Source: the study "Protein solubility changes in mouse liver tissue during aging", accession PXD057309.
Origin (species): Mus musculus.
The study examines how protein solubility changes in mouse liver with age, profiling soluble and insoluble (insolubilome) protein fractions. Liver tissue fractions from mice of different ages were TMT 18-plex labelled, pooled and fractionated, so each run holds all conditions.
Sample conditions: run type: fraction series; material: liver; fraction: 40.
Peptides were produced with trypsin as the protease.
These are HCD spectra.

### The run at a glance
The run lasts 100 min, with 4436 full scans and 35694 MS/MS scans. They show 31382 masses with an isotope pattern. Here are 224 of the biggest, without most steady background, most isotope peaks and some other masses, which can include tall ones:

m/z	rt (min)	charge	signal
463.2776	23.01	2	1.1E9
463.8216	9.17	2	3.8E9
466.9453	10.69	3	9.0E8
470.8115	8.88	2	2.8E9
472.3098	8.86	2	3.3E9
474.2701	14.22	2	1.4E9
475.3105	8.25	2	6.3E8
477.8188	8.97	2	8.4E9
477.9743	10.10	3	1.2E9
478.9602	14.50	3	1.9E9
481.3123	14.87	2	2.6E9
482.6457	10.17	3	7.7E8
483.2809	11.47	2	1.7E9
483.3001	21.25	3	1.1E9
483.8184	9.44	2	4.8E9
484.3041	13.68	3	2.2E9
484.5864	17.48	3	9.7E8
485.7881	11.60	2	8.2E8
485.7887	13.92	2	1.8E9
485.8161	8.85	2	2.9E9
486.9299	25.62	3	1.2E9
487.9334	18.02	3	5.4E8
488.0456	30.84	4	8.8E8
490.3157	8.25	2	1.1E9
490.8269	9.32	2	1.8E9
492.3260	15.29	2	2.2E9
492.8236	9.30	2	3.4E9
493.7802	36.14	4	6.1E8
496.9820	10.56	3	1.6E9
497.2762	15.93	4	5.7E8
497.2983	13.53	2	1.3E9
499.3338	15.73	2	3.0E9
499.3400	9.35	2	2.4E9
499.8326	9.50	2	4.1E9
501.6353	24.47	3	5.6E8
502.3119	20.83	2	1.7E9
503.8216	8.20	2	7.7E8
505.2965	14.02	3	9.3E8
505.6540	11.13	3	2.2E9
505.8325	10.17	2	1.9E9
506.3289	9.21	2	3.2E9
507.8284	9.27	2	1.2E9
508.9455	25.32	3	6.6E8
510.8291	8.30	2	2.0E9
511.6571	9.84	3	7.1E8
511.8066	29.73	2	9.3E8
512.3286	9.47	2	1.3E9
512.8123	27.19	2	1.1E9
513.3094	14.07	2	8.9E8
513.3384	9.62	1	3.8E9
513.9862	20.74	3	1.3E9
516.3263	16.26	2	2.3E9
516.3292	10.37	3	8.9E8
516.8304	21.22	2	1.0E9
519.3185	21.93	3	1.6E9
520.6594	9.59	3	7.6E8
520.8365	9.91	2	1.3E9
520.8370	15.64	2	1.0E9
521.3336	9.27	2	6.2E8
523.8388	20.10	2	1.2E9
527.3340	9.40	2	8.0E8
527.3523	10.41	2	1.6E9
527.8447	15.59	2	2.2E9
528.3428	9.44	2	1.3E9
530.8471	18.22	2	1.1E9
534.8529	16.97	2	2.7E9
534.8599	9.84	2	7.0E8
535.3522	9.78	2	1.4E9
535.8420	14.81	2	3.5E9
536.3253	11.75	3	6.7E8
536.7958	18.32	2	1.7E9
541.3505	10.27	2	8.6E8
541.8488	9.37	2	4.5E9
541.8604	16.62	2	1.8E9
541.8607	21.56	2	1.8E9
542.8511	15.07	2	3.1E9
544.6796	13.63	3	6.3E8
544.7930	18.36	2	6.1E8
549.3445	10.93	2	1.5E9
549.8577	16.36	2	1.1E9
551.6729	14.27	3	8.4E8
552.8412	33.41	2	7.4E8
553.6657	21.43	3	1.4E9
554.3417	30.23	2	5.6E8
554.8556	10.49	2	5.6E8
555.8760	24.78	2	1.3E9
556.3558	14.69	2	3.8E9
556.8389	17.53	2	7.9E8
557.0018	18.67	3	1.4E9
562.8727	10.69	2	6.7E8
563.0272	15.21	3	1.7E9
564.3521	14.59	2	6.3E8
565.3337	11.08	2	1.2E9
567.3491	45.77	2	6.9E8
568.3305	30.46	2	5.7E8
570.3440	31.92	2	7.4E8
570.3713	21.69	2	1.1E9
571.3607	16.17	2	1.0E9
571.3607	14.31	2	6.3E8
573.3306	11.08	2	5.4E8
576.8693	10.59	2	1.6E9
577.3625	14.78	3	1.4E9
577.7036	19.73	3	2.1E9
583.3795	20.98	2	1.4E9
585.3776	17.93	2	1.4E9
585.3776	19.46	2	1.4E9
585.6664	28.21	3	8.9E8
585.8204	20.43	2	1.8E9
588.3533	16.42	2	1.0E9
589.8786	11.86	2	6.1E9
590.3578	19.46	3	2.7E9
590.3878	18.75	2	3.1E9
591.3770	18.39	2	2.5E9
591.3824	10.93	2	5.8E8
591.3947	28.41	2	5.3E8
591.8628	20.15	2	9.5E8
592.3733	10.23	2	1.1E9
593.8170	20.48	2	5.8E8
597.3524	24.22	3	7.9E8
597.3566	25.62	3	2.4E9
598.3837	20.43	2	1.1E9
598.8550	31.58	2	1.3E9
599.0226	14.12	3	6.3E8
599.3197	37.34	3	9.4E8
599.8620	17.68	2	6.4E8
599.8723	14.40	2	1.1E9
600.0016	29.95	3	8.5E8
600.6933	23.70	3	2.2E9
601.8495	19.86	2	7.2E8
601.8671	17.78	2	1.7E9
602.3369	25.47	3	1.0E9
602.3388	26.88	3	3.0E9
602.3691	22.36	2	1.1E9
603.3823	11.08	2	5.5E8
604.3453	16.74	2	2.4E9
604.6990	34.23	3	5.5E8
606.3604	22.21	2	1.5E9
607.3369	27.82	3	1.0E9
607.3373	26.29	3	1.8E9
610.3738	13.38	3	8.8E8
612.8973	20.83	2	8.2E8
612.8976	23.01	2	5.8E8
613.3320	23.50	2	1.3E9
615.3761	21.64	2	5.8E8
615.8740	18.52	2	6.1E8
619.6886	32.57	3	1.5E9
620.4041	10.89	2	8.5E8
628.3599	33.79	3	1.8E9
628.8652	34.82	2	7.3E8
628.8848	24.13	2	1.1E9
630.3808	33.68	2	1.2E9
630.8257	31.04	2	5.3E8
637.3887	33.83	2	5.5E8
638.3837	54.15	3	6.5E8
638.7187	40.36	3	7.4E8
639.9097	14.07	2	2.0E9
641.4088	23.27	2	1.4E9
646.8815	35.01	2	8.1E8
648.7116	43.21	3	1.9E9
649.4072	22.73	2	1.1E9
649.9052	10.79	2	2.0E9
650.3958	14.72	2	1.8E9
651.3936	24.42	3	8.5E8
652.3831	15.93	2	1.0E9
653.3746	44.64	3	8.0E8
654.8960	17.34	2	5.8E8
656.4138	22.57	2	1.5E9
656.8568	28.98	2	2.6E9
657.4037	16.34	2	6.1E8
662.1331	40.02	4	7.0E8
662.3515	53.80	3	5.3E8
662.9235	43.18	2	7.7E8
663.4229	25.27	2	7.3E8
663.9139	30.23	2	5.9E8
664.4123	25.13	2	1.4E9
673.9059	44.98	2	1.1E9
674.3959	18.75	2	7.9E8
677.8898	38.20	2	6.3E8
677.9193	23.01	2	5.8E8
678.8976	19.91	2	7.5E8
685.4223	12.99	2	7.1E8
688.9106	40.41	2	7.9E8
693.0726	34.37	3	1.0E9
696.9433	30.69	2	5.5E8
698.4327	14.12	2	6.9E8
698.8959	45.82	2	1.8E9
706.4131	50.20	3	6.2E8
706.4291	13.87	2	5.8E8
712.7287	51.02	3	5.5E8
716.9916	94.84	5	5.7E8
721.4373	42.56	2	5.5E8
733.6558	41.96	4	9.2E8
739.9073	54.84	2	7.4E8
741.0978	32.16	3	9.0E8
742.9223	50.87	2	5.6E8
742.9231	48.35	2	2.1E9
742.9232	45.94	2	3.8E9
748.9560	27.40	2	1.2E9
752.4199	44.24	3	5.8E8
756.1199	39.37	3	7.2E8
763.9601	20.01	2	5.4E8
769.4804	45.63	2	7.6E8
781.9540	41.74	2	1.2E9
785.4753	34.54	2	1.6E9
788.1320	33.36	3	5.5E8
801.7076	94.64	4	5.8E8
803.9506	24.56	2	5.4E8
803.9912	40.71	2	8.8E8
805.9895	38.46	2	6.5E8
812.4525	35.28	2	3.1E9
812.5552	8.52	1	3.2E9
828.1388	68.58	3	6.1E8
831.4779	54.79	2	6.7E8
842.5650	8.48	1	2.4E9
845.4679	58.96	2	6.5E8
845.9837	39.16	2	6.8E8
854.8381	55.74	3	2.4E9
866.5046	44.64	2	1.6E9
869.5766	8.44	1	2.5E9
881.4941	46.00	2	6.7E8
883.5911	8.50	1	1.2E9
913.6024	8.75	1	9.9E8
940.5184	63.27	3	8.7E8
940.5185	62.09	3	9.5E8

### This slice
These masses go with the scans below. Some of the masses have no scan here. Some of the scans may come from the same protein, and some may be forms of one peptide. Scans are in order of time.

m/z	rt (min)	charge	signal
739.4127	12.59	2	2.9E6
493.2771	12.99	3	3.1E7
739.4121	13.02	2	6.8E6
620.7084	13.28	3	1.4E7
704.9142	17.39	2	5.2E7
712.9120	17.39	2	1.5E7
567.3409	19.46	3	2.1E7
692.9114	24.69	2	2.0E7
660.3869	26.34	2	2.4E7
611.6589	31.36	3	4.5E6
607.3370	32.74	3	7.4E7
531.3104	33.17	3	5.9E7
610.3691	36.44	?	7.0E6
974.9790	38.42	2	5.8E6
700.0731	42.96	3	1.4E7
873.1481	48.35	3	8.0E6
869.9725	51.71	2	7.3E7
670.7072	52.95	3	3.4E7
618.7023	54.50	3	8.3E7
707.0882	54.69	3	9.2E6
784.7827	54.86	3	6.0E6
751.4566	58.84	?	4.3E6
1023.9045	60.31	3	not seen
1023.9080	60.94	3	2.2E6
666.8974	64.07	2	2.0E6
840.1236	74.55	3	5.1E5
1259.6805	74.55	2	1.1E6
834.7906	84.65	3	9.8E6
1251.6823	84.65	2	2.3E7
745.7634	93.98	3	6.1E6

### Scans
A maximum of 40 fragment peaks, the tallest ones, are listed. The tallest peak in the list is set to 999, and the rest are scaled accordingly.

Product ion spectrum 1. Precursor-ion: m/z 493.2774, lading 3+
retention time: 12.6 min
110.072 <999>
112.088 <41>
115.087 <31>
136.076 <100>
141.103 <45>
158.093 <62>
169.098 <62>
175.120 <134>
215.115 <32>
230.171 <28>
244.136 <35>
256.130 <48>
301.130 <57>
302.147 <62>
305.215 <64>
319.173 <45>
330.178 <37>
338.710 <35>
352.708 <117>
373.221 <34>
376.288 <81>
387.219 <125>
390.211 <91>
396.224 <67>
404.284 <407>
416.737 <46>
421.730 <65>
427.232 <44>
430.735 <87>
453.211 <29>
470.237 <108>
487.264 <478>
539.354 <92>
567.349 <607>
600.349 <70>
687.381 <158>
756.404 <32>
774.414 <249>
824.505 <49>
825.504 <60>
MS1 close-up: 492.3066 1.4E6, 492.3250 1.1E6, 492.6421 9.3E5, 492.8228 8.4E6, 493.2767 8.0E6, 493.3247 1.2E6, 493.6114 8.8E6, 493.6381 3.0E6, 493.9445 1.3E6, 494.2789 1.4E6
ID: (+304.21)-VYHSSLPASGR [high, 99%]
Explained peaks:
- Imm-H, 110.072
- Imm-R-NH3, 112.088
- Imm-Y, 136.076
- internal-PA-CO, 141.103
- y1-NH3, 158.093
- internal-PA, 169.098
- y1, 175.120
- y2-NH3, 215.115
- y5^2+, 244.136
- internal-PAS, 256.130
- internal-YH, 301.130
- y3-NH3, 302.147
- intact tag, 305.215
- y3, 319.173
- b3^2+, 352.708
- a1, 376.288
- b4-H2O^2+, 387.219
- y4, 390.211
- b4^2+, 396.224
- b1, 404.284
- b5-H2O^2+, 430.735
- y5-NH3, 470.237
- y5, 487.264
- a2, 539.354
- b2, 567.349
- y6, 600.349
- y7, 687.381
- y8-H2O, 756.404
- y8, 774.414

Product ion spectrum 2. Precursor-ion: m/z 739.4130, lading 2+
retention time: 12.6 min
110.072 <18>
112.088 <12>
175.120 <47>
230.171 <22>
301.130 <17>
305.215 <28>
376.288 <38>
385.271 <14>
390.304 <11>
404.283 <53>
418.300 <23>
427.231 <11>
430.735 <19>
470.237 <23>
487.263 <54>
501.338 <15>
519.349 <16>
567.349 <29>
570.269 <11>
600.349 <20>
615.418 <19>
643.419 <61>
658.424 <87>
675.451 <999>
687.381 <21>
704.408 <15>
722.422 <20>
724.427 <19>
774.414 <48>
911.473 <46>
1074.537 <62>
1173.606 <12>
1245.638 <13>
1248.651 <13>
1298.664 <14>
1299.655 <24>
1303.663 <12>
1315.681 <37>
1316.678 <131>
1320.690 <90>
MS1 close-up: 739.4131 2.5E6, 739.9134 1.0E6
The same neutral mass as scan 1, at another charge and at about the same time. Shared peaks include that scan's b1, b2, y1, y5, y6, y7 and y8.
ID: (+304.21)-VYHSSLPASGR [high, 99%]
Explained peaks:
- Imm-H, 110.072
- Imm-R-NH3, 112.088
- y1, 175.120
- intact tag, 305.215
- a1, 376.288
- b1, 404.283
- b5-H2O^2+, 430.735
- y5-NH3, 470.237
- y5, 487.263
- b2, 567.349
- y6, 600.349
- y7, 687.381
- b3, 704.408
- y8, 774.414
- y9, 911.473
- y10, 1074.537

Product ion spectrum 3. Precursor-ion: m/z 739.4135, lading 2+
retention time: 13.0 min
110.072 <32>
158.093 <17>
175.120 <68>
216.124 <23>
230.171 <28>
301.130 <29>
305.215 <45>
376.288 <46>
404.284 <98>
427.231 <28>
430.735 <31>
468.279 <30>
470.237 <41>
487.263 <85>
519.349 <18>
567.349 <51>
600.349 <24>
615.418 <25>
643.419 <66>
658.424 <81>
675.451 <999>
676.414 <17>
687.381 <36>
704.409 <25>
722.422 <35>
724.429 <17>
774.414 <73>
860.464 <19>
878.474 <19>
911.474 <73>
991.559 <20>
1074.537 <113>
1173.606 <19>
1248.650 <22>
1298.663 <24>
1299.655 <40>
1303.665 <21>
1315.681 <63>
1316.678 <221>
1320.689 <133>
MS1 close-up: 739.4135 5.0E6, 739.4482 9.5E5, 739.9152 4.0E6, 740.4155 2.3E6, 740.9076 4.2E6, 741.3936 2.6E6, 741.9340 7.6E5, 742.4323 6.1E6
The same precursor as scan 2 and at about the same time. Recurring here: that scan's b3, y1, y5, y6, y7, y8, y9 and y10.
ID: (+304.21)-VYHSSLPASGR [high, 99%]
Explained peaks:
- Imm-H, 110.072
- y1-NH3, 158.093
- y1, 175.120
- intact tag, 305.215
- a1, 376.288
- b1, 404.284
- b5-H2O^2+, 430.735
- y5-NH3, 470.237
- y5, 487.263
- b2, 567.349
- y6, 600.349
- a3, 676.414
- y7, 687.381
- b3, 704.409
- y8, 774.414
- b5-H2O, 860.464
- b5, 878.474
- y9, 911.474
- b6, 991.559
- y10, 1074.537

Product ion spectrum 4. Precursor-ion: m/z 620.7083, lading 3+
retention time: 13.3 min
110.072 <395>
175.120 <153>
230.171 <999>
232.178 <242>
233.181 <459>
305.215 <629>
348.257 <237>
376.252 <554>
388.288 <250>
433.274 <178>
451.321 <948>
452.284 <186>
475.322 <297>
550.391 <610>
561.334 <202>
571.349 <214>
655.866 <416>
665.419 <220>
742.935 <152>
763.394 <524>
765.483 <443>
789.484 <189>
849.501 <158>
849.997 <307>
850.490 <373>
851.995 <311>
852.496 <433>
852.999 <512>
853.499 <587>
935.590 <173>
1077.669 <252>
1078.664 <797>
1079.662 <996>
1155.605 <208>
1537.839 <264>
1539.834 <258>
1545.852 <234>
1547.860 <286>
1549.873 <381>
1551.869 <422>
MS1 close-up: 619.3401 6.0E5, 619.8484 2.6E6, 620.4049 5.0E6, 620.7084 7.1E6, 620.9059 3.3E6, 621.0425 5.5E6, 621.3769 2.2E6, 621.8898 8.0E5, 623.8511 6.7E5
ID: (+304.21)-AGQSDK(+304.21)DVK(+304.21) [high, 99%]
Explained peaks:
- intact tag, 305.215
- a1, 348.257
- b1, 376.252
- b2, 433.274
- y1, 451.321
- y2, 550.391
- b3, 561.334
- b7^2+, 655.866
- y3, 665.419
- y8^2+, 742.935
- b5, 763.394

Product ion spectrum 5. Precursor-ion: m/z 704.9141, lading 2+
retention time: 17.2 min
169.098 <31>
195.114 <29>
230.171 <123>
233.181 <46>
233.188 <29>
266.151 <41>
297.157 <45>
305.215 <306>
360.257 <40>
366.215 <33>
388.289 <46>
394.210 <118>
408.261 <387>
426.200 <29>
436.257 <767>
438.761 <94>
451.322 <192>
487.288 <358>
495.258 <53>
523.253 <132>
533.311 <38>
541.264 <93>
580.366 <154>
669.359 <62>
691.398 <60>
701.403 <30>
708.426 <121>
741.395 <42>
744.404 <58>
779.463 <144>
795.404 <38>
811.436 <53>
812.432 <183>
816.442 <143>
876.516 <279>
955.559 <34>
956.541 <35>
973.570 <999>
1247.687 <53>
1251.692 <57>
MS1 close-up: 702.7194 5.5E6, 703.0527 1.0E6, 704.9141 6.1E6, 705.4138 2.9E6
ID: (+304.21)-MPPAQEK(+304.21) [high, 99%]
Explained peaks:
- internal-PA, 169.098
- internal-PP, 195.114
- internal-PPA, 266.151
- internal-PAQ, 297.157
- intact tag, 305.215
- internal-PPAQ, 394.210
- a1, 408.261
- internal-PAQE, 426.200
- b1, 436.257
- y5^2+, 438.761
- y1, 451.322
- y6^2+, 487.288
- internal-PPAQE, 523.253
- b2, 533.311
- y2, 580.366
- y3-NH3, 691.398
- b4, 701.403
- y3, 708.426
- y4, 779.463
- b5-NH3, 812.432
- y5, 876.516
- y6-H2O, 955.559
- y6-NH3, 956.541
- y6, 973.570

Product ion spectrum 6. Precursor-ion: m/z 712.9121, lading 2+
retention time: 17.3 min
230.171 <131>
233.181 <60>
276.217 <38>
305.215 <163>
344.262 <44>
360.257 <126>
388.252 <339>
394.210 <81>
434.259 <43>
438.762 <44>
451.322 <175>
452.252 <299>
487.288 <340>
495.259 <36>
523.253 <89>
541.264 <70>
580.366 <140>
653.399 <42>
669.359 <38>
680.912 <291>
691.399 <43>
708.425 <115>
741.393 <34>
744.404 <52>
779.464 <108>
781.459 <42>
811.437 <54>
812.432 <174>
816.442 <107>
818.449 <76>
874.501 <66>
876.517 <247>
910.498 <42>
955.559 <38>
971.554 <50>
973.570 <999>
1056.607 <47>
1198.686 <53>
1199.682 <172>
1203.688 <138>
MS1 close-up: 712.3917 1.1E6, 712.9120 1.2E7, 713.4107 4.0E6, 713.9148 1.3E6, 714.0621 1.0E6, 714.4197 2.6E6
Compared with scan 5, the neutral mass is about 16.00 Da heavier. Shared peaks include scan 5's y1, y2, y3, y4, y5, y5^2+, y6 and y6^2+. Moved by the same mass: that scan's b1 to 452.252.
ID: (+304.21)-M(+15.99)PPAQEK(+304.21) [high, 99%]
Explained peaks:
- intact tag, 305.215
- internal-PPAQ, 394.210
- y5^2+, 438.762
- y1, 451.322
- b1, 452.252
- y6^2+, 487.288
- internal-PPAQE, 523.253
- y2, 580.366
- b4-CH4SO, 653.399
- precursor-CH4SO^2+, 680.912
- y3-NH3, 691.399
- y3, 708.425
- y4, 779.464
- b5-CH4SO, 781.459
- y5, 876.517
- b6-CH4SO, 910.498
- y6-H2O, 955.559
- y6, 973.570

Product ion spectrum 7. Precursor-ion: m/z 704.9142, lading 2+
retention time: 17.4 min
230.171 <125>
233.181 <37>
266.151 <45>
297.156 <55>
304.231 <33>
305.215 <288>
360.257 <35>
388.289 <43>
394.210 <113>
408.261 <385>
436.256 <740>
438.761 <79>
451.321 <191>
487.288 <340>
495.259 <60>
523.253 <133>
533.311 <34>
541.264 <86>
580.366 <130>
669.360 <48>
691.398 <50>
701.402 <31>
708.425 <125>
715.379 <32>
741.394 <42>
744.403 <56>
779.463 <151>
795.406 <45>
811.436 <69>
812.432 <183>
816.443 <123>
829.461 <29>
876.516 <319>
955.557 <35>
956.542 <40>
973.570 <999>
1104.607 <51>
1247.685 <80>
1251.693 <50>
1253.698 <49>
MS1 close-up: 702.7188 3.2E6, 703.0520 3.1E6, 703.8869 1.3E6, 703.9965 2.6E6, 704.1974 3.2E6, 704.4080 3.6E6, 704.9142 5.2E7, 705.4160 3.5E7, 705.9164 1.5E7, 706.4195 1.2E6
Same precursor as scan 5 and at about the same time. Recurring here: scan 5's y1, y2, y3, y4, y5, y5^2+, y6 and y6^2+.
ID: (+304.21)-MPPAQEK(+304.21) [high, 99%]
Explained peaks:
- internal-PPA, 266.151
- internal-PAQ, 297.156
- intact tag, 305.215
- internal-PPAQ, 394.210
- a1, 408.261
- b1, 436.256
- y5^2+, 438.761
- y1, 451.321
- y6^2+, 487.288
- internal-PPAQE, 523.253
- b2, 533.311
- y2, 580.366
- y3-NH3, 691.398
- b4, 701.402
- y3, 708.425
- y4, 779.463
- b5-NH3, 812.432
- b5, 829.461
- y5, 876.516
- y6-H2O, 955.557
- y6-NH3, 956.542
- y6, 973.570

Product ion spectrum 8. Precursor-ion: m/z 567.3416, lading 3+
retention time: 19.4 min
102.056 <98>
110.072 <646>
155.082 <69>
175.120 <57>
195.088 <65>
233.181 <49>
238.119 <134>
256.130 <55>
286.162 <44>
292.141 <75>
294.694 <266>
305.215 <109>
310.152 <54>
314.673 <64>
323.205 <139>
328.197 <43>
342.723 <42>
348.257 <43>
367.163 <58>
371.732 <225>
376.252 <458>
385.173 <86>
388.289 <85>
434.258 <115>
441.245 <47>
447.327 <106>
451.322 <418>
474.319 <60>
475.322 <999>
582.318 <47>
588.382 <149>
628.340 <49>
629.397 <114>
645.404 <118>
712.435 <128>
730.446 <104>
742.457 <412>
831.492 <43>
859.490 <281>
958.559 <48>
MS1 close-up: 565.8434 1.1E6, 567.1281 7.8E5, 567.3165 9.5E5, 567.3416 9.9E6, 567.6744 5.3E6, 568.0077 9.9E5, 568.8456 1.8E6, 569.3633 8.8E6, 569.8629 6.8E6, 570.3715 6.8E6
ID: (+304.21)-AVPGTEVPGHK(+304.21) [high, 99%]
Explained peaks:
- Imm-E, 102.056
- Imm-H, 110.072
- internal-PG, 155.082
- internal-GH, 195.088
- internal-PGT-H2O, 238.119
- internal-PGT, 256.130
- internal-PGH, 292.141
- y2^2+, 294.694
- intact tag, 305.215
- y3^2+, 323.205
- a1, 348.257
- y4^2+, 371.732
- b1, 376.252
- internal-PGTE, 385.173
- a2, 447.327
- y1, 451.322
- b2, 475.322
- y2, 588.382
- b4, 629.397
- y3, 645.404
- b5-H2O, 712.435
- b5, 730.446
- y4, 742.457
- a6, 831.492
- b6, 859.490
- b7, 958.559

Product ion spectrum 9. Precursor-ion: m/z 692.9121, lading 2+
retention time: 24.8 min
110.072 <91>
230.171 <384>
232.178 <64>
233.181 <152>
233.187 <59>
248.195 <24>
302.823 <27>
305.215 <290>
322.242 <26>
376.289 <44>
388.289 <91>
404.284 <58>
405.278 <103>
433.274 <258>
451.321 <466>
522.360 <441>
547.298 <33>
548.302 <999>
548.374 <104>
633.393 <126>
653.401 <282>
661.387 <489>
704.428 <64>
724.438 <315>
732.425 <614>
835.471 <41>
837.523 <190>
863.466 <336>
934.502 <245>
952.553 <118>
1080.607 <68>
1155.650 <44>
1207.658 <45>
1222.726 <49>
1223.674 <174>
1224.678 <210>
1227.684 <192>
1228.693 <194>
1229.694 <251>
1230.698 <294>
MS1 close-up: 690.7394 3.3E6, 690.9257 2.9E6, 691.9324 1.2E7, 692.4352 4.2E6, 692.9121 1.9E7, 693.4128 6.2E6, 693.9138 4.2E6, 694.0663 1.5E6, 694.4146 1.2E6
ID: (+304.21)-QDIAMAK(+304.21) [high, 99%]
Explained peaks:
- intact tag, 305.215
- a1, 405.278
- b1, 433.274
- y1, 451.321
- y2, 522.360
- b2, 548.302
- a3, 633.393
- y3, 653.401
- b3, 661.387
- a4, 704.428
- y4, 724.438
- b4, 732.425
- a5, 835.471
- y5, 837.523
- b5, 863.466
- b6, 934.502
- y6, 952.553

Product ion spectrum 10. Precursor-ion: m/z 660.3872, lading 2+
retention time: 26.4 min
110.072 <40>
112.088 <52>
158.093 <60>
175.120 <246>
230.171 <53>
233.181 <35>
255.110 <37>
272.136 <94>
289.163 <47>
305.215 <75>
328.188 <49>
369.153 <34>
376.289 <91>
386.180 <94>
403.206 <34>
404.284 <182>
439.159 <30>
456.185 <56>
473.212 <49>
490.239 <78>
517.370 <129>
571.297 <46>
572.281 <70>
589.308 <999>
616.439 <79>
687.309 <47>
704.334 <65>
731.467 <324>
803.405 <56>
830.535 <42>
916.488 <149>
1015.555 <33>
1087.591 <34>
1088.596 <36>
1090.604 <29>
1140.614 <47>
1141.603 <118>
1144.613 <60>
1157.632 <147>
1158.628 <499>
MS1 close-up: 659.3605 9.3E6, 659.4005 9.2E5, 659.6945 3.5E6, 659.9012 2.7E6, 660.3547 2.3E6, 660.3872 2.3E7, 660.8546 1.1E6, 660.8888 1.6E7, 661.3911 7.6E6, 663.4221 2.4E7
ID: (+304.21)-VLVDVSNNR [high, 99%]
Explained peaks:
- Imm-R-NH3, 112.088
- y1-NH3, 158.093
- y1, 175.120
- y2-NH3, 272.136
- y2, 289.163
- intact tag, 305.215
- internal-LVD, 328.188
- a1, 376.289
- y3-NH3, 386.180
- y3, 403.206
- b1, 404.284
- y4-NH3, 473.212
- y4, 490.239
- b2, 517.370
- y5-H2O, 571.297
- y5-NH3, 572.281
- y5, 589.308
- b3, 616.439
- y6-NH3, 687.309
- y6, 704.334
- b4, 731.467
- y7, 803.405
- b5, 830.535
- y8, 916.488

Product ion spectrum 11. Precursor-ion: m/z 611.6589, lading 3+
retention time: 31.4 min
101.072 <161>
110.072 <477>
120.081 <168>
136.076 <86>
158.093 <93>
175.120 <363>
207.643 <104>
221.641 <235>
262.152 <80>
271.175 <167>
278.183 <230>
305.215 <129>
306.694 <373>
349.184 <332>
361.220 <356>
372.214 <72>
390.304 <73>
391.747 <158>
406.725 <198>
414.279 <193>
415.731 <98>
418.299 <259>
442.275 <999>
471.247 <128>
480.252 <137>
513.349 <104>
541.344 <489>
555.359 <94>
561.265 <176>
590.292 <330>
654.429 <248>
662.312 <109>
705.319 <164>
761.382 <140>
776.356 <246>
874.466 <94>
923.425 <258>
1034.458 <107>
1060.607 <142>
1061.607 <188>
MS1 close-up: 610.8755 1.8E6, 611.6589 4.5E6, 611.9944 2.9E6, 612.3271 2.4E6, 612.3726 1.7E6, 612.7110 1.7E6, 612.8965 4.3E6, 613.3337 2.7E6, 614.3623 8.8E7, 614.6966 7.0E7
ID: (+304.21)-IHGMSELVTPDSSR [high, 99%]
Explained peaks:
- Imm-H, 110.072
- y1-NH3, 158.093
- y1, 175.120
- y2, 262.152
- b2^2+, 278.183
- intact tag, 305.215
- b3^2+, 306.694
- y3, 349.184
- b4^2+, 372.214
- a1, 390.304
- b5-H2O^2+, 406.725
- b5^2+, 415.731
- b1, 418.299
- b6-H2O^2+, 471.247
- b6^2+, 480.252
- b2, 555.359
- y5, 561.265
- y6, 662.312
- y7, 761.382
- y8, 874.466
Apparently also in the isolation window: (+304.21)-HVLQQFADNDVSR (3+), giving y3 361.220, b2 541.344, y5 590.292, b3 654.429, y6 705.319, y7 776.356, y8 923.425

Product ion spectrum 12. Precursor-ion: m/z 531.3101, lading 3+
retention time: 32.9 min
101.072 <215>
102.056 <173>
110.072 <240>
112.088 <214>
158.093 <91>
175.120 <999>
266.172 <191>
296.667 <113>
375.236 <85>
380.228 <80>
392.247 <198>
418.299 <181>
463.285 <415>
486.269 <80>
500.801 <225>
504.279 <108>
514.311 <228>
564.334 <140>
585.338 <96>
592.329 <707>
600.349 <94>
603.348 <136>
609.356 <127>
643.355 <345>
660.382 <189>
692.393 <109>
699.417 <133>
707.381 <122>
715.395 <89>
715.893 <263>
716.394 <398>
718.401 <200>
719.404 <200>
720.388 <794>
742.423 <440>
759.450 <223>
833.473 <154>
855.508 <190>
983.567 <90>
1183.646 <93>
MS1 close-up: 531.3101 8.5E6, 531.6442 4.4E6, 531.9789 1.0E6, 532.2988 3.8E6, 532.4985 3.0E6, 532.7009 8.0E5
ID: (+304.21)-SAEQIVESIRR [high, 99%]
Explained peaks:
- Imm-Q, 101.072
- Imm-E, 102.056
- Imm-R-NH3, 112.088
- y1-NH3, 158.093
- y1, 175.120
- y4^2+, 266.172
- y6^2+, 380.228
- b1, 392.247
- b2, 463.285
- internal-ESIR, 486.269
- y8^2+, 500.801
- y4-NH3, 514.311
- a3, 564.334
- b3, 592.329
- y5-NH3, 643.355
- y5, 660.382
- a4, 692.393
- b4, 720.388
- y6-NH3, 742.423
- y6, 759.450
- b5, 833.473
- y7-NH3, 855.508
- y8-NH3, 983.567
- y10-NH3, 1183.646

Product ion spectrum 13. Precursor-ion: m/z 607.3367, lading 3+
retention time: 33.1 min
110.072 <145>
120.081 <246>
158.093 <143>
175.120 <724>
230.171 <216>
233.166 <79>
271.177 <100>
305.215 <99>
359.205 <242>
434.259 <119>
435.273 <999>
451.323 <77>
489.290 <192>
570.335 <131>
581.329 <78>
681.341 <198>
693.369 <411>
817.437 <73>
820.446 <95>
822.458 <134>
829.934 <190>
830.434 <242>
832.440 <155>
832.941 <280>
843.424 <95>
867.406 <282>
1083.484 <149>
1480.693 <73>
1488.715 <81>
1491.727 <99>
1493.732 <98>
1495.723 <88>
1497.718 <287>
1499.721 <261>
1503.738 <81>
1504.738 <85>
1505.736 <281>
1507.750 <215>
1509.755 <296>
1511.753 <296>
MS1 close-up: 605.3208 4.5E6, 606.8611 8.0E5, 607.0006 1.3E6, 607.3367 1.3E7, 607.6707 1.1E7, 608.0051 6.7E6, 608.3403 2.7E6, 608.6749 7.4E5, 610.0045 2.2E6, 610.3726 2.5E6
ID: (+304.21)-K(+304.21)SEGEMDFLR [high, 99%]
Explained peaks:
- Imm-F, 120.081
- y1-NH3, 158.093
- y1, 175.120
- y2-NH3, 271.177
- intact tag, 305.215
- y3, 435.273
- b5^2+, 570.335
- y5, 681.341
- b7^2+, 693.369
- y7, 867.406
- y9, 1083.484

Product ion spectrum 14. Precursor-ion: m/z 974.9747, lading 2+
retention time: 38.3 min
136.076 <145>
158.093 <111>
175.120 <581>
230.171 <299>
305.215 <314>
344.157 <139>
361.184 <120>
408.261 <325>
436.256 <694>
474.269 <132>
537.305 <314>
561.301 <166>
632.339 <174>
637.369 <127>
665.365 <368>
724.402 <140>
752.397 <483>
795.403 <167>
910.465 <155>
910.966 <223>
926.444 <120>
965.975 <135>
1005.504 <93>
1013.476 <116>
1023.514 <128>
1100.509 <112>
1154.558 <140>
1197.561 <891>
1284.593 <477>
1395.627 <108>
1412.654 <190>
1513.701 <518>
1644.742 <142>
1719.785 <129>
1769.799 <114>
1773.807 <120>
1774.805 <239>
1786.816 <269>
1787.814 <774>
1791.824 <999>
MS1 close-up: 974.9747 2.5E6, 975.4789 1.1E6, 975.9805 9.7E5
ID: (+304.21)-MTQSPSSMYASLGER [fairly high, 90%]
Explained peaks:
- Imm-Y, 136.076
- y1-NH3, 158.093
- y1, 175.120
- intact tag, 305.215
- y3-NH3, 344.157
- y3, 361.184
- a1, 408.261
- b1, 436.256
- y4, 474.269
- b2, 537.305
- y5, 561.301
- y6, 632.339
- a3, 637.369
- b3, 665.365
- a4, 724.402
- b4, 752.397
- y7, 795.403
- y8, 926.444
- precursor-H2O^2+, 965.975
- b7-H2O, 1005.504
- y9, 1013.476
- b7, 1023.514
- y10, 1100.509
- b8, 1154.558
- y11, 1197.561
- y12, 1284.593
- y13-NH3, 1395.627
- y13, 1412.654
- y14, 1513.701

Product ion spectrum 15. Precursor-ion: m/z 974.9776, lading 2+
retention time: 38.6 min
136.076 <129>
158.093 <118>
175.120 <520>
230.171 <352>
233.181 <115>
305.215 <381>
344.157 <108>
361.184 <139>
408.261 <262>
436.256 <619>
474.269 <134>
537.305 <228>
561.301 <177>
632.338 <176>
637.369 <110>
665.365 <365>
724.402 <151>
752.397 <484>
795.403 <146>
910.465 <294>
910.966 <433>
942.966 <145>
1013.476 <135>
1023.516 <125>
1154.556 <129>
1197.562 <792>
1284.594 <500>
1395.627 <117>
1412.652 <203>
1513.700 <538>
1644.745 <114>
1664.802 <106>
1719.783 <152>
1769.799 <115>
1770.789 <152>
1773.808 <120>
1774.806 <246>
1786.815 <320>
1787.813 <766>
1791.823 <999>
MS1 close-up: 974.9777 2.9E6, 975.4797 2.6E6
The same precursor as scan 14 and at about the same time. The peaks in common include scan 14's y5, y6, y7, y9, y11, y12, y13 and y14.
ID: (+304.21)-MTQSPSSMYASLGER [high, 99%]
Explained peaks:
- Imm-Y, 136.076
- y1-NH3, 158.093
- y1, 175.120
- intact tag, 305.215
- y3-NH3, 344.157
- y3, 361.184
- a1, 408.261
- b1, 436.256
- y4, 474.269
- b2, 537.305
- y5, 561.301
- y6, 632.338
- a3, 637.369
- b3, 665.365
- a4, 724.402
- b4, 752.397
- y7, 795.403
- y9, 1013.476
- b7, 1023.516
- b8, 1154.556
- y11, 1197.562
- y12, 1284.594
- y13-NH3, 1395.627
- y13, 1412.652
- y14, 1513.700

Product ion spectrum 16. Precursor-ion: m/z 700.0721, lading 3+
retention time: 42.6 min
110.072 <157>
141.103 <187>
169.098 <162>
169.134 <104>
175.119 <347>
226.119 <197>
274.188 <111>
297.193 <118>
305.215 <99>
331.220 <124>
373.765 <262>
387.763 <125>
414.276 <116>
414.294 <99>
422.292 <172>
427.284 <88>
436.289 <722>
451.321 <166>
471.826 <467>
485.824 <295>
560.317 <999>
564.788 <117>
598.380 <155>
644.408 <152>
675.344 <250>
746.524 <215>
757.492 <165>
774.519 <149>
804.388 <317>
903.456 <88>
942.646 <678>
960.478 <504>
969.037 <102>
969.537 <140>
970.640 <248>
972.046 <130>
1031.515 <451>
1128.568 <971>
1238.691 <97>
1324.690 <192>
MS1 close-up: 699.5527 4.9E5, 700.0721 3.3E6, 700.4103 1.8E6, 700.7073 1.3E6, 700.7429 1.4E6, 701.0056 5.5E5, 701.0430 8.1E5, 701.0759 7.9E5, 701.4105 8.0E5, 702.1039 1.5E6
ID: (+304.21)-RVTIPVPAGVEDGQTVR [high, 99%]
Explained peaks:
- internal-PA-CO, 141.103
- internal-PA, 169.098
- y1, 175.119
- internal-PAG, 226.119
- y2, 274.188
- intact tag, 305.215
- b3^2+, 331.220
- b4^2+, 387.763
- b5-H2O^2+, 427.284
- b5^2+, 436.289
- b6^2+, 485.824
- y5, 560.317
- y11^2+, 564.788
- b9^2+, 598.380
- b3-NH3, 644.408
- y6, 675.344
- a4, 746.524
- b4-NH3, 757.492
- b4, 774.519
- y7, 804.388
- y8, 903.456
- a6, 942.646
- y9, 960.478
- b6, 970.640
- y10, 1031.515
- y11, 1128.568
- y13, 1324.690

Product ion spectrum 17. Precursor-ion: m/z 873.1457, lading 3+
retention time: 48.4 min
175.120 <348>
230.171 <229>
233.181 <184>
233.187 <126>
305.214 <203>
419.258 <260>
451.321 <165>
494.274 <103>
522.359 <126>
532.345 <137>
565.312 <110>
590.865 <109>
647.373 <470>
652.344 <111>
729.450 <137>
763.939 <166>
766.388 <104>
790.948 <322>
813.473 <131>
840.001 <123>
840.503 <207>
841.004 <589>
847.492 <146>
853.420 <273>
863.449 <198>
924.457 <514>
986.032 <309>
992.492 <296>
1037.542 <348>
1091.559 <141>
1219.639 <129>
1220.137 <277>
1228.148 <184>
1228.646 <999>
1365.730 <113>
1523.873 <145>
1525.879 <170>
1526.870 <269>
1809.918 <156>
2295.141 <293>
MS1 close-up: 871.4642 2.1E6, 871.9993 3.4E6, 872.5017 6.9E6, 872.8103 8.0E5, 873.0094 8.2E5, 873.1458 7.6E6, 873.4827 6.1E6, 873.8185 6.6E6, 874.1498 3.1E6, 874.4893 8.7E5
ID: (+304.21)-NIDSEEVGK(+304.21)IASNSATAFR [high, 99%]
Explained peaks:
- y1, 175.120
- intact tag, 305.214
- b1, 419.258
- y4, 494.274
- b2, 532.345
- y5, 565.312
- b3, 647.373
- y6, 652.344
- y12^2+, 763.939
- y7, 766.388
- b9^2+, 790.948
- y13^2+, 813.473
- b10^2+, 847.492
- y8, 853.420
- b5, 863.449
- y9, 924.457
- y16^2+, 986.032
- b6, 992.492
- y10, 1037.542
- b7, 1091.559
- y12, 1526.870

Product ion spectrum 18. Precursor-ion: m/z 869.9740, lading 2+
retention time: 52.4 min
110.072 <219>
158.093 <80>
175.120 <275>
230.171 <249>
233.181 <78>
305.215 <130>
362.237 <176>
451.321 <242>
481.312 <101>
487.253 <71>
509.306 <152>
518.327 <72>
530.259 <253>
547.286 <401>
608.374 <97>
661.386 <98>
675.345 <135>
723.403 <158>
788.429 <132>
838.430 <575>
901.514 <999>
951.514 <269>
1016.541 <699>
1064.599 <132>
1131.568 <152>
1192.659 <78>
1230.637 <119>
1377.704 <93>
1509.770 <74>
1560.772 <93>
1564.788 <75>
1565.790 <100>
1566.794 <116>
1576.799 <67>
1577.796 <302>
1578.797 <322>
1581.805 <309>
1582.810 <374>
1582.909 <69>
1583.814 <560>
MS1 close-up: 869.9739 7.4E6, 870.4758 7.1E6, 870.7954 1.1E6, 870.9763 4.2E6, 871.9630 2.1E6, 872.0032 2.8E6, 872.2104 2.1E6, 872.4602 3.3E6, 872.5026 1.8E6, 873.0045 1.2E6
ID: (+304.21)-GFVDDIIQPSSTR [high, 99%]
Explained peaks:
- y1-NH3, 158.093
- y1, 175.120
- intact tag, 305.215
- b1, 362.237
- a2, 481.312
- b2, 509.306
- y5-NH3, 530.259
- y5, 547.286
- b3, 608.374
- y6, 675.345
- b4, 723.403
- y7, 788.429
- b5, 838.430
- y8, 901.514
- b6, 951.514
- y9, 1016.541
- b7, 1064.599
- y10, 1131.568
- b8, 1192.659
- y11, 1230.637
- y12, 1377.704

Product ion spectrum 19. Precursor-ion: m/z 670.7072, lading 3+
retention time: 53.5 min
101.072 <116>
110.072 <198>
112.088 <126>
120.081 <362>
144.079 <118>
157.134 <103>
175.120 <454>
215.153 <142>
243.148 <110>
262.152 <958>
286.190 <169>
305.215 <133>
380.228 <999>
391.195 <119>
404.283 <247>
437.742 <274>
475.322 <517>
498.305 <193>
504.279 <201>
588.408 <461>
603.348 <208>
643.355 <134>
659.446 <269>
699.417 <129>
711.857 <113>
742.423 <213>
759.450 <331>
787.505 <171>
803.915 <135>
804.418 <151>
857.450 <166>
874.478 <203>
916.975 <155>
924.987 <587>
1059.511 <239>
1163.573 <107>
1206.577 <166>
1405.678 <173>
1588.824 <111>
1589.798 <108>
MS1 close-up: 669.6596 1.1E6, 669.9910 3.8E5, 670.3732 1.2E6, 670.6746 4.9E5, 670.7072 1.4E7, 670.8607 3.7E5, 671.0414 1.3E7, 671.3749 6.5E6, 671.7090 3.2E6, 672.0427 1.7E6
ID: (+304.21)-VAIAQFSDDVRLESR [high, 99%]
Explained peaks:
- Imm-Q, 101.072
- Imm-R-NH3, 112.088
- Imm-F, 120.081
- y1, 175.120
- y2, 262.152
- intact tag, 305.215
- y6^2+, 380.228
- y3, 391.195
- b1, 404.283
- y7^2+, 437.742
- b2, 475.322
- internal-VRLE, 498.305
- y4, 504.279
- b3, 588.408
- y5-NH3, 643.355
- b4, 659.446
- y12^2+, 711.857
- y6-NH3, 742.423
- y6, 759.450
- b5, 787.505
- y14^2+, 803.915
- y14^2+ 13C, 804.418
- y7-NH3, 857.450
- y7, 874.478
- y9-NH3, 1059.511
- y10-NH3, 1206.577
- y12-NH3, 1405.678
- y14-H2O, 1588.824
- y14-NH3, 1589.798

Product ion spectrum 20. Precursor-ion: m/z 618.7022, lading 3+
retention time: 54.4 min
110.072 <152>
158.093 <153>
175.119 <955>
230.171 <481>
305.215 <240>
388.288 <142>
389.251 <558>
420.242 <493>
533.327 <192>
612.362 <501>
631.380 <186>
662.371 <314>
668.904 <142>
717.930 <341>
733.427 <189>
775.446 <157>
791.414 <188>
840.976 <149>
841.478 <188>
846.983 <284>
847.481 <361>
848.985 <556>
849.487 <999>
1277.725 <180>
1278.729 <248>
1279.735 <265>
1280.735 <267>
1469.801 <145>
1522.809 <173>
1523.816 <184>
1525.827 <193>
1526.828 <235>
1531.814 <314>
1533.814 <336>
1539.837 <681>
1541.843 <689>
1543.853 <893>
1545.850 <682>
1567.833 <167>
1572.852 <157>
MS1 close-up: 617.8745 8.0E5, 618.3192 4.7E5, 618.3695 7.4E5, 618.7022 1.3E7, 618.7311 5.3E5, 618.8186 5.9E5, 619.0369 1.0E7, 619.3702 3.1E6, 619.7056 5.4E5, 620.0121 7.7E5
ID: (+304.21)-DLEEK(+304.21)LETLR [high, 99%]
Explained peaks:
- y1-NH3, 158.093
- y1, 175.119
- intact tag, 305.215
- y3, 389.251
- b1, 420.242
- b2, 533.327
- b5^2+, 612.362
- y5, 631.380
- b3, 662.371
- b6^2+, 668.904
- y9^2+, 717.930
- b7^2+, 733.427
- b4, 791.414

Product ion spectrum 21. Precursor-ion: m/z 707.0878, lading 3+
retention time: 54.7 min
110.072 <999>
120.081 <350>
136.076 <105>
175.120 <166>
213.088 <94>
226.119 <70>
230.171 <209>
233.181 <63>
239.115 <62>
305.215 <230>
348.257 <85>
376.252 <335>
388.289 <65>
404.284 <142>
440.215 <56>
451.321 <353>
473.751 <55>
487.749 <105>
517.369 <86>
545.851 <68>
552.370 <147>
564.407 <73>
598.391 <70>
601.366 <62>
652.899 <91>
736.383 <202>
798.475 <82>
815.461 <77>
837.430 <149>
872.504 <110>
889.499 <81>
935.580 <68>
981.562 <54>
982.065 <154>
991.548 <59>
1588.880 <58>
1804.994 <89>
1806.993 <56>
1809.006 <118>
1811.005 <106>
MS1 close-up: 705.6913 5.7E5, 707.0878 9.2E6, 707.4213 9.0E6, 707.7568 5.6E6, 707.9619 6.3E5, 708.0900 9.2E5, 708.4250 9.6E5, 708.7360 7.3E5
ID: (+304.21)-APQVDVDRAVAELK(+304.21) [fairly high, 90%]
Explained peaks:
- intact tag, 305.215
- a1, 348.257
- b1, 376.252
- internal-PQVD, 440.215
- y1, 451.321
- y7^2+, 545.851
- y2, 564.407
- b3, 601.366
- y9^2+, 652.899
- b5, 815.461
- y13^2+, 872.504

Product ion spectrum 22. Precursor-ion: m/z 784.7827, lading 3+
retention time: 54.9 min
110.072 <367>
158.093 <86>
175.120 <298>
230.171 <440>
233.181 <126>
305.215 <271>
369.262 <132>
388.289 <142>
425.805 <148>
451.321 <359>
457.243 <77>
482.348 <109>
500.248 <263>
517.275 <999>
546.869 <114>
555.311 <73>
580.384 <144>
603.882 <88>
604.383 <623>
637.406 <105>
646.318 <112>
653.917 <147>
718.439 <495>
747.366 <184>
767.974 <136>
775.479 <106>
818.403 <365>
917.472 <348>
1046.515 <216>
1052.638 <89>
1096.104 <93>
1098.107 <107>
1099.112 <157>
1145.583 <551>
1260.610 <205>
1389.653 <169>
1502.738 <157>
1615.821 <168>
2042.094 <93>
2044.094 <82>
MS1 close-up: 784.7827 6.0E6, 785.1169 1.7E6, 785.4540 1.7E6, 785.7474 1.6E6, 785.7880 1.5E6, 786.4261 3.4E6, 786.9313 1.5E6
ID: (+304.21)-K(+304.21)LLEDVEVATEPTGSR [high, 99%]
Explained peaks:
- y1-NH3, 158.093
- y1, 175.120
- intact tag, 305.215
- b1^2+, 369.262
- b2^2+, 425.805
- b3^2+, 482.348
- y5-NH3, 500.248
- y5, 517.275
- b4^2+, 546.869
- b5^2+, 604.383
- y6, 646.318
- b6^2+, 653.917
- b7^2+, 718.439
- y7, 747.366
- b8^2+, 767.974
- y8, 818.403
- y9, 917.472
- y10, 1046.515
- y11, 1145.583
- y12, 1260.610
- y13, 1389.653
- y14, 1502.738
- y15, 1615.821

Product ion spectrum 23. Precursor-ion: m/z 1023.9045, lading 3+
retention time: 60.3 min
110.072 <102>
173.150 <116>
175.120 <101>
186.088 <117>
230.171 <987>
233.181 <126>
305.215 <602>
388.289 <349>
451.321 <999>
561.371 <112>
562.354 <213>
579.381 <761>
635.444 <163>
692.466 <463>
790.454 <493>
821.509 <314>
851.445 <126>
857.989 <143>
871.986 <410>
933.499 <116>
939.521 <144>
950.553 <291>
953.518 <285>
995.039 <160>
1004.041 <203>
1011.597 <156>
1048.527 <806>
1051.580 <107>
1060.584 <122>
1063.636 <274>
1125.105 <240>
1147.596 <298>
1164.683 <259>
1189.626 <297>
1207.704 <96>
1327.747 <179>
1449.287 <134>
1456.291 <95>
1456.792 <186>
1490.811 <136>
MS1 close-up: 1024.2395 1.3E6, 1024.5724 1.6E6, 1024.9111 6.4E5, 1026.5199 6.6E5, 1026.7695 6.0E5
ID: (+42.01)-AGQSDK(+304.21)DVK(+304.21)YYTLEEIQK(+304.21) [high, 99%]
Explained peaks:
- internal-GQ, 186.088
- intact tag, 305.215
- y1, 451.321
- y2-H2O, 561.371
- y2-NH3, 562.354
- y2, 579.381
- y3, 692.466
- b9^2+, 790.454
- y4, 821.509
- b10^2+, 871.986
- b6, 933.499
- y5, 950.553
- b11^2+, 953.518
- b12-H2O^2+, 995.039
- b12^2+, 1004.041
- y11^2+, 1011.597
- b7, 1048.527
- b13-H2O^2+, 1051.580
- b13^2+, 1060.584
- y6, 1063.636
- b14^2+, 1125.105
- b8, 1147.596
- y7, 1164.683
- b15^2+, 1189.626
- y8, 1327.747
- y9, 1490.811

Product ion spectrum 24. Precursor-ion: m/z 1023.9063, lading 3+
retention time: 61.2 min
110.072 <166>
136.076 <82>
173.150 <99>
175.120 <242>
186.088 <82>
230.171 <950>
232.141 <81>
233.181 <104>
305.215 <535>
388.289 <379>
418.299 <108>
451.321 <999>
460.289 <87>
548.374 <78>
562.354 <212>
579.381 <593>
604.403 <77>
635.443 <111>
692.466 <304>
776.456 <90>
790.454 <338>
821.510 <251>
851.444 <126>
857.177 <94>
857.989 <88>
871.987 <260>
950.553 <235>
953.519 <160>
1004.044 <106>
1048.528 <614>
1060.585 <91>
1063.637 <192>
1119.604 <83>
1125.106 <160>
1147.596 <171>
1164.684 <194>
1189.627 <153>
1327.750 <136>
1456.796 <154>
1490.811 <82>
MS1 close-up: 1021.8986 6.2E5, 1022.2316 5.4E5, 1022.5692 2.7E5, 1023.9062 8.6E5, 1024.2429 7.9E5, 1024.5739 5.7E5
Same precursor as scan 23. The peaks in common include that scan's y2, y3, y4, y5, y6, y7, y8 and y9.
ID: (+42.01)-AGQSDK(+304.21)DVK(+304.21)YYTLEEIQK(+304.21) [high, 99%]
Explained peaks:
- Imm-Y, 136.076
- internal-GQ, 186.088
- intact tag, 305.215
- y1, 451.321
- y2-NH3, 562.354
- y2, 579.381
- y3, 692.466
- b9^2+, 790.454
- y4, 821.510
- b10^2+, 871.987
- y5, 950.553
- b11^2+, 953.519
- b12^2+, 1004.044
- b7, 1048.528
- b13^2+, 1060.585
- y6, 1063.637
- a8, 1119.604
- b14^2+, 1125.106
- b8, 1147.596
- y7, 1164.684
- b15^2+, 1189.627
- y8, 1327.750
- y9, 1490.811

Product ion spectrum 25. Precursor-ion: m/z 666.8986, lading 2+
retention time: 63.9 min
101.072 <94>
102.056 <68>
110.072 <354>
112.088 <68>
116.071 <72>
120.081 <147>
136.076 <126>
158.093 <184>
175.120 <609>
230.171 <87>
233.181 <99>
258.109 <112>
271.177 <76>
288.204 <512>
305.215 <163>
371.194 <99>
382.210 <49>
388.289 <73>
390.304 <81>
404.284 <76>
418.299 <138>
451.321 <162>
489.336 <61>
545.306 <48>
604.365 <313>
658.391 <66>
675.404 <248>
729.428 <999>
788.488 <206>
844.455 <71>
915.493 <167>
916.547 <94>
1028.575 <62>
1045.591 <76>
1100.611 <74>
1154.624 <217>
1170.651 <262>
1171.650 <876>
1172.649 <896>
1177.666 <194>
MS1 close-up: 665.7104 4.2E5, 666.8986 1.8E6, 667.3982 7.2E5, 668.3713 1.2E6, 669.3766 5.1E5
ID: (+304.21)-LADALQELR [high, 99%]
Explained peaks:
- Imm-Q, 101.072
- Imm-E, 102.056
- Imm-R-NH3, 112.088
- y1-NH3, 158.093
- y1, 175.120
- internal-QE, 258.109
- y2-NH3, 271.177
- y2, 288.204
- intact tag, 305.215
- internal-LQE, 371.194
- a1, 390.304
- b1, 418.299
- b2, 489.336
- y4, 545.306
- b3, 604.365
- y5, 658.391
- b4, 675.404
- y6, 729.428
- b5, 788.488
- y7, 844.455
- y8, 915.493
- b6, 916.547
- b7, 1045.591

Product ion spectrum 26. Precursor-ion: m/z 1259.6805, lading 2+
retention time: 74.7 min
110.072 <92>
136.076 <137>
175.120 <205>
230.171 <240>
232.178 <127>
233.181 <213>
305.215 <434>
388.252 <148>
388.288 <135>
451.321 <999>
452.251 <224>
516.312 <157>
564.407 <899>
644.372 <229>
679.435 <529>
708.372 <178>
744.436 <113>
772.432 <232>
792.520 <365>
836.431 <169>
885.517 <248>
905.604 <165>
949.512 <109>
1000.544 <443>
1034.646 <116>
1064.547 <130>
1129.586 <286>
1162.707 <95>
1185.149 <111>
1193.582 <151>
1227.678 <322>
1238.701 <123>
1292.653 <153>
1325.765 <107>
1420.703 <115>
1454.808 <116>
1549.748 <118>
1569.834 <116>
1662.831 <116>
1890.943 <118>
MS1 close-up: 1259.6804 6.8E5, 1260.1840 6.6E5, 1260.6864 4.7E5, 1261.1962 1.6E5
ID: (+304.21)-M(+15.99)QQQLDEYQELLDIK(+304.21) [high, 99%]
Explained peaks:
- Imm-Y, 136.076
- intact tag, 305.215
- y1, 451.321
- b1, 452.251
- b2-CH4SO, 516.312
- y2, 564.407
- b3-CH4SO, 644.372
- y3, 679.435
- b3, 708.372
- b4-CH4SO, 772.432
- y4, 792.520
- b4, 836.431
- b5-CH4SO, 885.517
- y5, 905.604
- b5, 949.512
- b6-CH4SO, 1000.544
- y6, 1034.646
- b6, 1064.547
- b7-CH4SO, 1129.586
- y7, 1162.707
- b7, 1193.582
- precursor-CH4SO^2+, 1227.678
- b8-CH4SO, 1292.653
- y8, 1325.765
- b9-CH4SO, 1420.703
- y9, 1454.808
- b10-CH4SO, 1549.748
- y10, 1569.834
- b11-CH4SO, 1662.831
- b13-CH4SO, 1890.943

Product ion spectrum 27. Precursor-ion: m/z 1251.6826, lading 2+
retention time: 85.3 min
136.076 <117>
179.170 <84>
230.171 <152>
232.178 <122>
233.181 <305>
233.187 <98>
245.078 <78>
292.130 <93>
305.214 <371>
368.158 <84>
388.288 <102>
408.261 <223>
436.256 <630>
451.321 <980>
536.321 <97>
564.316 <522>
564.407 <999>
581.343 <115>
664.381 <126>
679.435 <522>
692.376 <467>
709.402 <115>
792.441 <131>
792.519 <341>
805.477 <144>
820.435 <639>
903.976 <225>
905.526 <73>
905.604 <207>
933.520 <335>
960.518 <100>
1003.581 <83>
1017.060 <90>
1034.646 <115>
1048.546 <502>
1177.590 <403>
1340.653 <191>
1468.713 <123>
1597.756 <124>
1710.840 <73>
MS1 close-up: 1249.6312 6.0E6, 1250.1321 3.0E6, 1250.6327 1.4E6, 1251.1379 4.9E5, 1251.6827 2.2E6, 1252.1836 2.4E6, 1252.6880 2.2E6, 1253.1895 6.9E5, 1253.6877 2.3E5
Compared with scan 26, this peptide measures about 16.00 Da lighter. Shared peaks include scan 26's y1, y2, y3, y4, y5 and y6. Moved by the same mass: that scan's b1 to 436.256, b3 to 692.376, b4 to 820.435, b5 to 933.520, b6 to 1048.546.
ID: (+304.21)-MQQQLDEYQELLDIK(+304.21) [high, 99%]
Explained peaks:
- Imm-Y, 136.076
- internal-DE, 245.078
- internal-YQ, 292.130
- intact tag, 305.214
- a1, 408.261
- b1, 436.256
- y1, 451.321
- a2, 536.321
- b2, 564.316
- y2, 564.407
- a3, 664.381
- y3, 679.435
- b3, 692.376
- a4, 792.441
- y4, 792.519
- b4, 820.435
- a5, 905.526
- y5, 905.604
- b5, 933.520
- y6, 1034.646
- b6, 1048.546
- b7, 1177.590
- b8, 1340.653
- b9, 1468.713
- b10, 1597.756
- b11, 1710.840

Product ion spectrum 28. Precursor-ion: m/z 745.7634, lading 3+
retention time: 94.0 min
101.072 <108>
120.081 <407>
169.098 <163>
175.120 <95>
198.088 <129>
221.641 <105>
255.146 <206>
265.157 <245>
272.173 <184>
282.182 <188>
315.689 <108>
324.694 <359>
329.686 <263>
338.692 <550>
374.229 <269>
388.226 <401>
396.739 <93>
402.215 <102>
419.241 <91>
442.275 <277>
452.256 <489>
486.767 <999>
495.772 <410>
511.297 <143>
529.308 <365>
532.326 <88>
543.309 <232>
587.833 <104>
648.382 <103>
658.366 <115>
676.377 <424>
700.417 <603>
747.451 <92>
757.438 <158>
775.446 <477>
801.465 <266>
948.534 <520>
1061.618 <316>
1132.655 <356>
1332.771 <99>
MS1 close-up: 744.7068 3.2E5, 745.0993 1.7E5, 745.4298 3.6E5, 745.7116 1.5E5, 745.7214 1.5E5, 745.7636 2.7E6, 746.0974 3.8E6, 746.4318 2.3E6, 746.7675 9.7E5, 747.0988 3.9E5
ID: (+304.21)-HSFVQSLALFTPALFPR [high, 99%]
Explained peaks:
- Imm-Q, 101.072
- Imm-F, 120.081
- internal-PA, 169.098
- y1, 175.120
- b1^2+, 221.641
- y2-NH3, 255.146
- b2^2+, 265.157
- y2, 272.173
- internal-PAL, 282.182
- b3-H2O^2+, 329.686
- b3^2+, 338.692
- b4^2+, 388.226
- y3-NH3, 402.215
- y3, 419.241
- b1, 442.275
- b5^2+, 452.256
- b6-H2O^2+, 486.767
- b6^2+, 495.772
- b2-H2O, 511.297
- b2, 529.308
- y4, 532.326
- b7-H2O^2+, 543.309
- b8^2+, 587.833
- a3, 648.382
- b3-H2O, 658.366
- b3, 676.377
- y6, 700.417
- a4, 747.451
- b4-H2O, 757.438
- b4, 775.446
- y7, 801.465
- y8, 948.534
- y9, 1061.618
- y10, 1132.655
- y12, 1332.771

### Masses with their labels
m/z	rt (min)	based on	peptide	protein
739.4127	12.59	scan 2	(+304.21)-VYHSSLPASGR	Tapbp
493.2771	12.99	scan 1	(+304.21)-VYHSSLPASGR	Tapbp
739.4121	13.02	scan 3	(+304.21)-VYHSSLPASGR	Tapbp
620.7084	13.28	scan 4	(+304.21)-AGQSDK(+304.21)DVK(+304.21)	Cyb5a
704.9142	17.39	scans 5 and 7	(+304.21)-MPPAQEK(+304.21)	Tapbp
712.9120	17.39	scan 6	(+304.21)-M(+15.99)PPAQEK(+304.21)	Tapbp
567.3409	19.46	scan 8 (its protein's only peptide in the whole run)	(+304.21)-AVPGTEVPGHK(+304.21)	Nol8 (rests on one peptide)
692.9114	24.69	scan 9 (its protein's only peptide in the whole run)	(+304.21)-QDIAMAK(+304.21)	Srprb (rests on one peptide)
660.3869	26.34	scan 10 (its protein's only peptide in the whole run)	(+304.21)-VLVDVSNNR	Steap4 (rests on one peptide)
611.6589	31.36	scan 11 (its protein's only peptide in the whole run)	(+304.21)-IHGMSELVTPDSSR	Dmac2 (rests on one peptide)
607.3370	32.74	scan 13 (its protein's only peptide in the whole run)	(+304.21)-K(+304.21)SEGEMDFLR	Eif3l (rests on one peptide)
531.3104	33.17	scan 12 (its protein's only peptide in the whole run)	(+304.21)-SAEQIVESIRR	Sco2 (rests on one peptide)
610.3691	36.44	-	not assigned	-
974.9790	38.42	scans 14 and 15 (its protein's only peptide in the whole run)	(+304.21)-MTQSPSSMYASLGER	Ig kappa chain V-V region T1 (P01637) (rests on one peptide)
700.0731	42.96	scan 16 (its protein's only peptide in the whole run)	(+304.21)-RVTIPVPAGVEDGQTVR	Dnaja3 (rests on one peptide)
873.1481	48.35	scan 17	(+304.21)-NIDSEEVGK(+304.21)IASNSATAFR	Col6a3
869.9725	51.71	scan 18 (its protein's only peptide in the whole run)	(+304.21)-GFVDDIIQPSSTR	Pccb (rests on one peptide)
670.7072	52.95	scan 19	(+304.21)-VAIAQFSDDVRLESR	Col6a3
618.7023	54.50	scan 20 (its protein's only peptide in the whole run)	(+304.21)-DLEEK(+304.21)LETLR	Dctn1 (rests on one peptide)
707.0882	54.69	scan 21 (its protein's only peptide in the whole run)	(+304.21)-APQVDVDRAVAELK(+304.21)	Gars1 (rests on one peptide)
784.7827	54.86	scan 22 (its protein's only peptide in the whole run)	(+304.21)-K(+304.21)LLEDVEVATEPTGSR	Igbp1 (rests on one peptide)
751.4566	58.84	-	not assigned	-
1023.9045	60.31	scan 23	(+42.01)-AGQSDK(+304.21)DVK(+304.21)YYTLEEIQK(+304.21)	Cyb5a
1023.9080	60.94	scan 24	(+42.01)-AGQSDK(+304.21)DVK(+304.21)YYTLEEIQK(+304.21)	Cyb5a
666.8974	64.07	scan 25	(+304.21)-LADALQELR	Lmna
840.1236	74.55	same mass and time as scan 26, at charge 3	(+304.21)-M(+15.99)QQQLDEYQELLDIK(+304.21)	Lmna
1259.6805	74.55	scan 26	(+304.21)-M(+15.99)QQQLDEYQELLDIK(+304.21)	Lmna
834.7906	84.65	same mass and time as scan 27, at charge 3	(+304.21)-MQQQLDEYQELLDIK(+304.21)	Lmna
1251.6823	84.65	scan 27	(+304.21)-MQQQLDEYQELLDIK(+304.21)	Lmna
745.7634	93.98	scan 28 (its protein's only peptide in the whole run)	(+304.21)-HSFVQSLALFTPALFPR	Agt (rests on one peptide)

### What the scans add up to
- Scans 1, 2, 3, 5, 6 and 7: 2 peptides of Tapasin (Tapbp, Q9R233). These scans cover residues 231-237 and 387-397 of its 465 residues.
- Scans 4, 23 and 24: 2 peptides of Cytochrome b5 (Cyb5a, P56395). These scans cover residues 2-19 of its 134 residues.
- Scans 17 and 19: 2 peptides of Collagen alpha-3(VI) chain (Col6a3, E9PWQ3). These scans cover residues 874-888 and 1777-1795 of its 3284 residues.
- Scans 25, 26 and 27: 2 peptides of Prelamin-A/C (Lmna, P48678). These scans cover residues 241-249 and 352-366 of its 665 residues.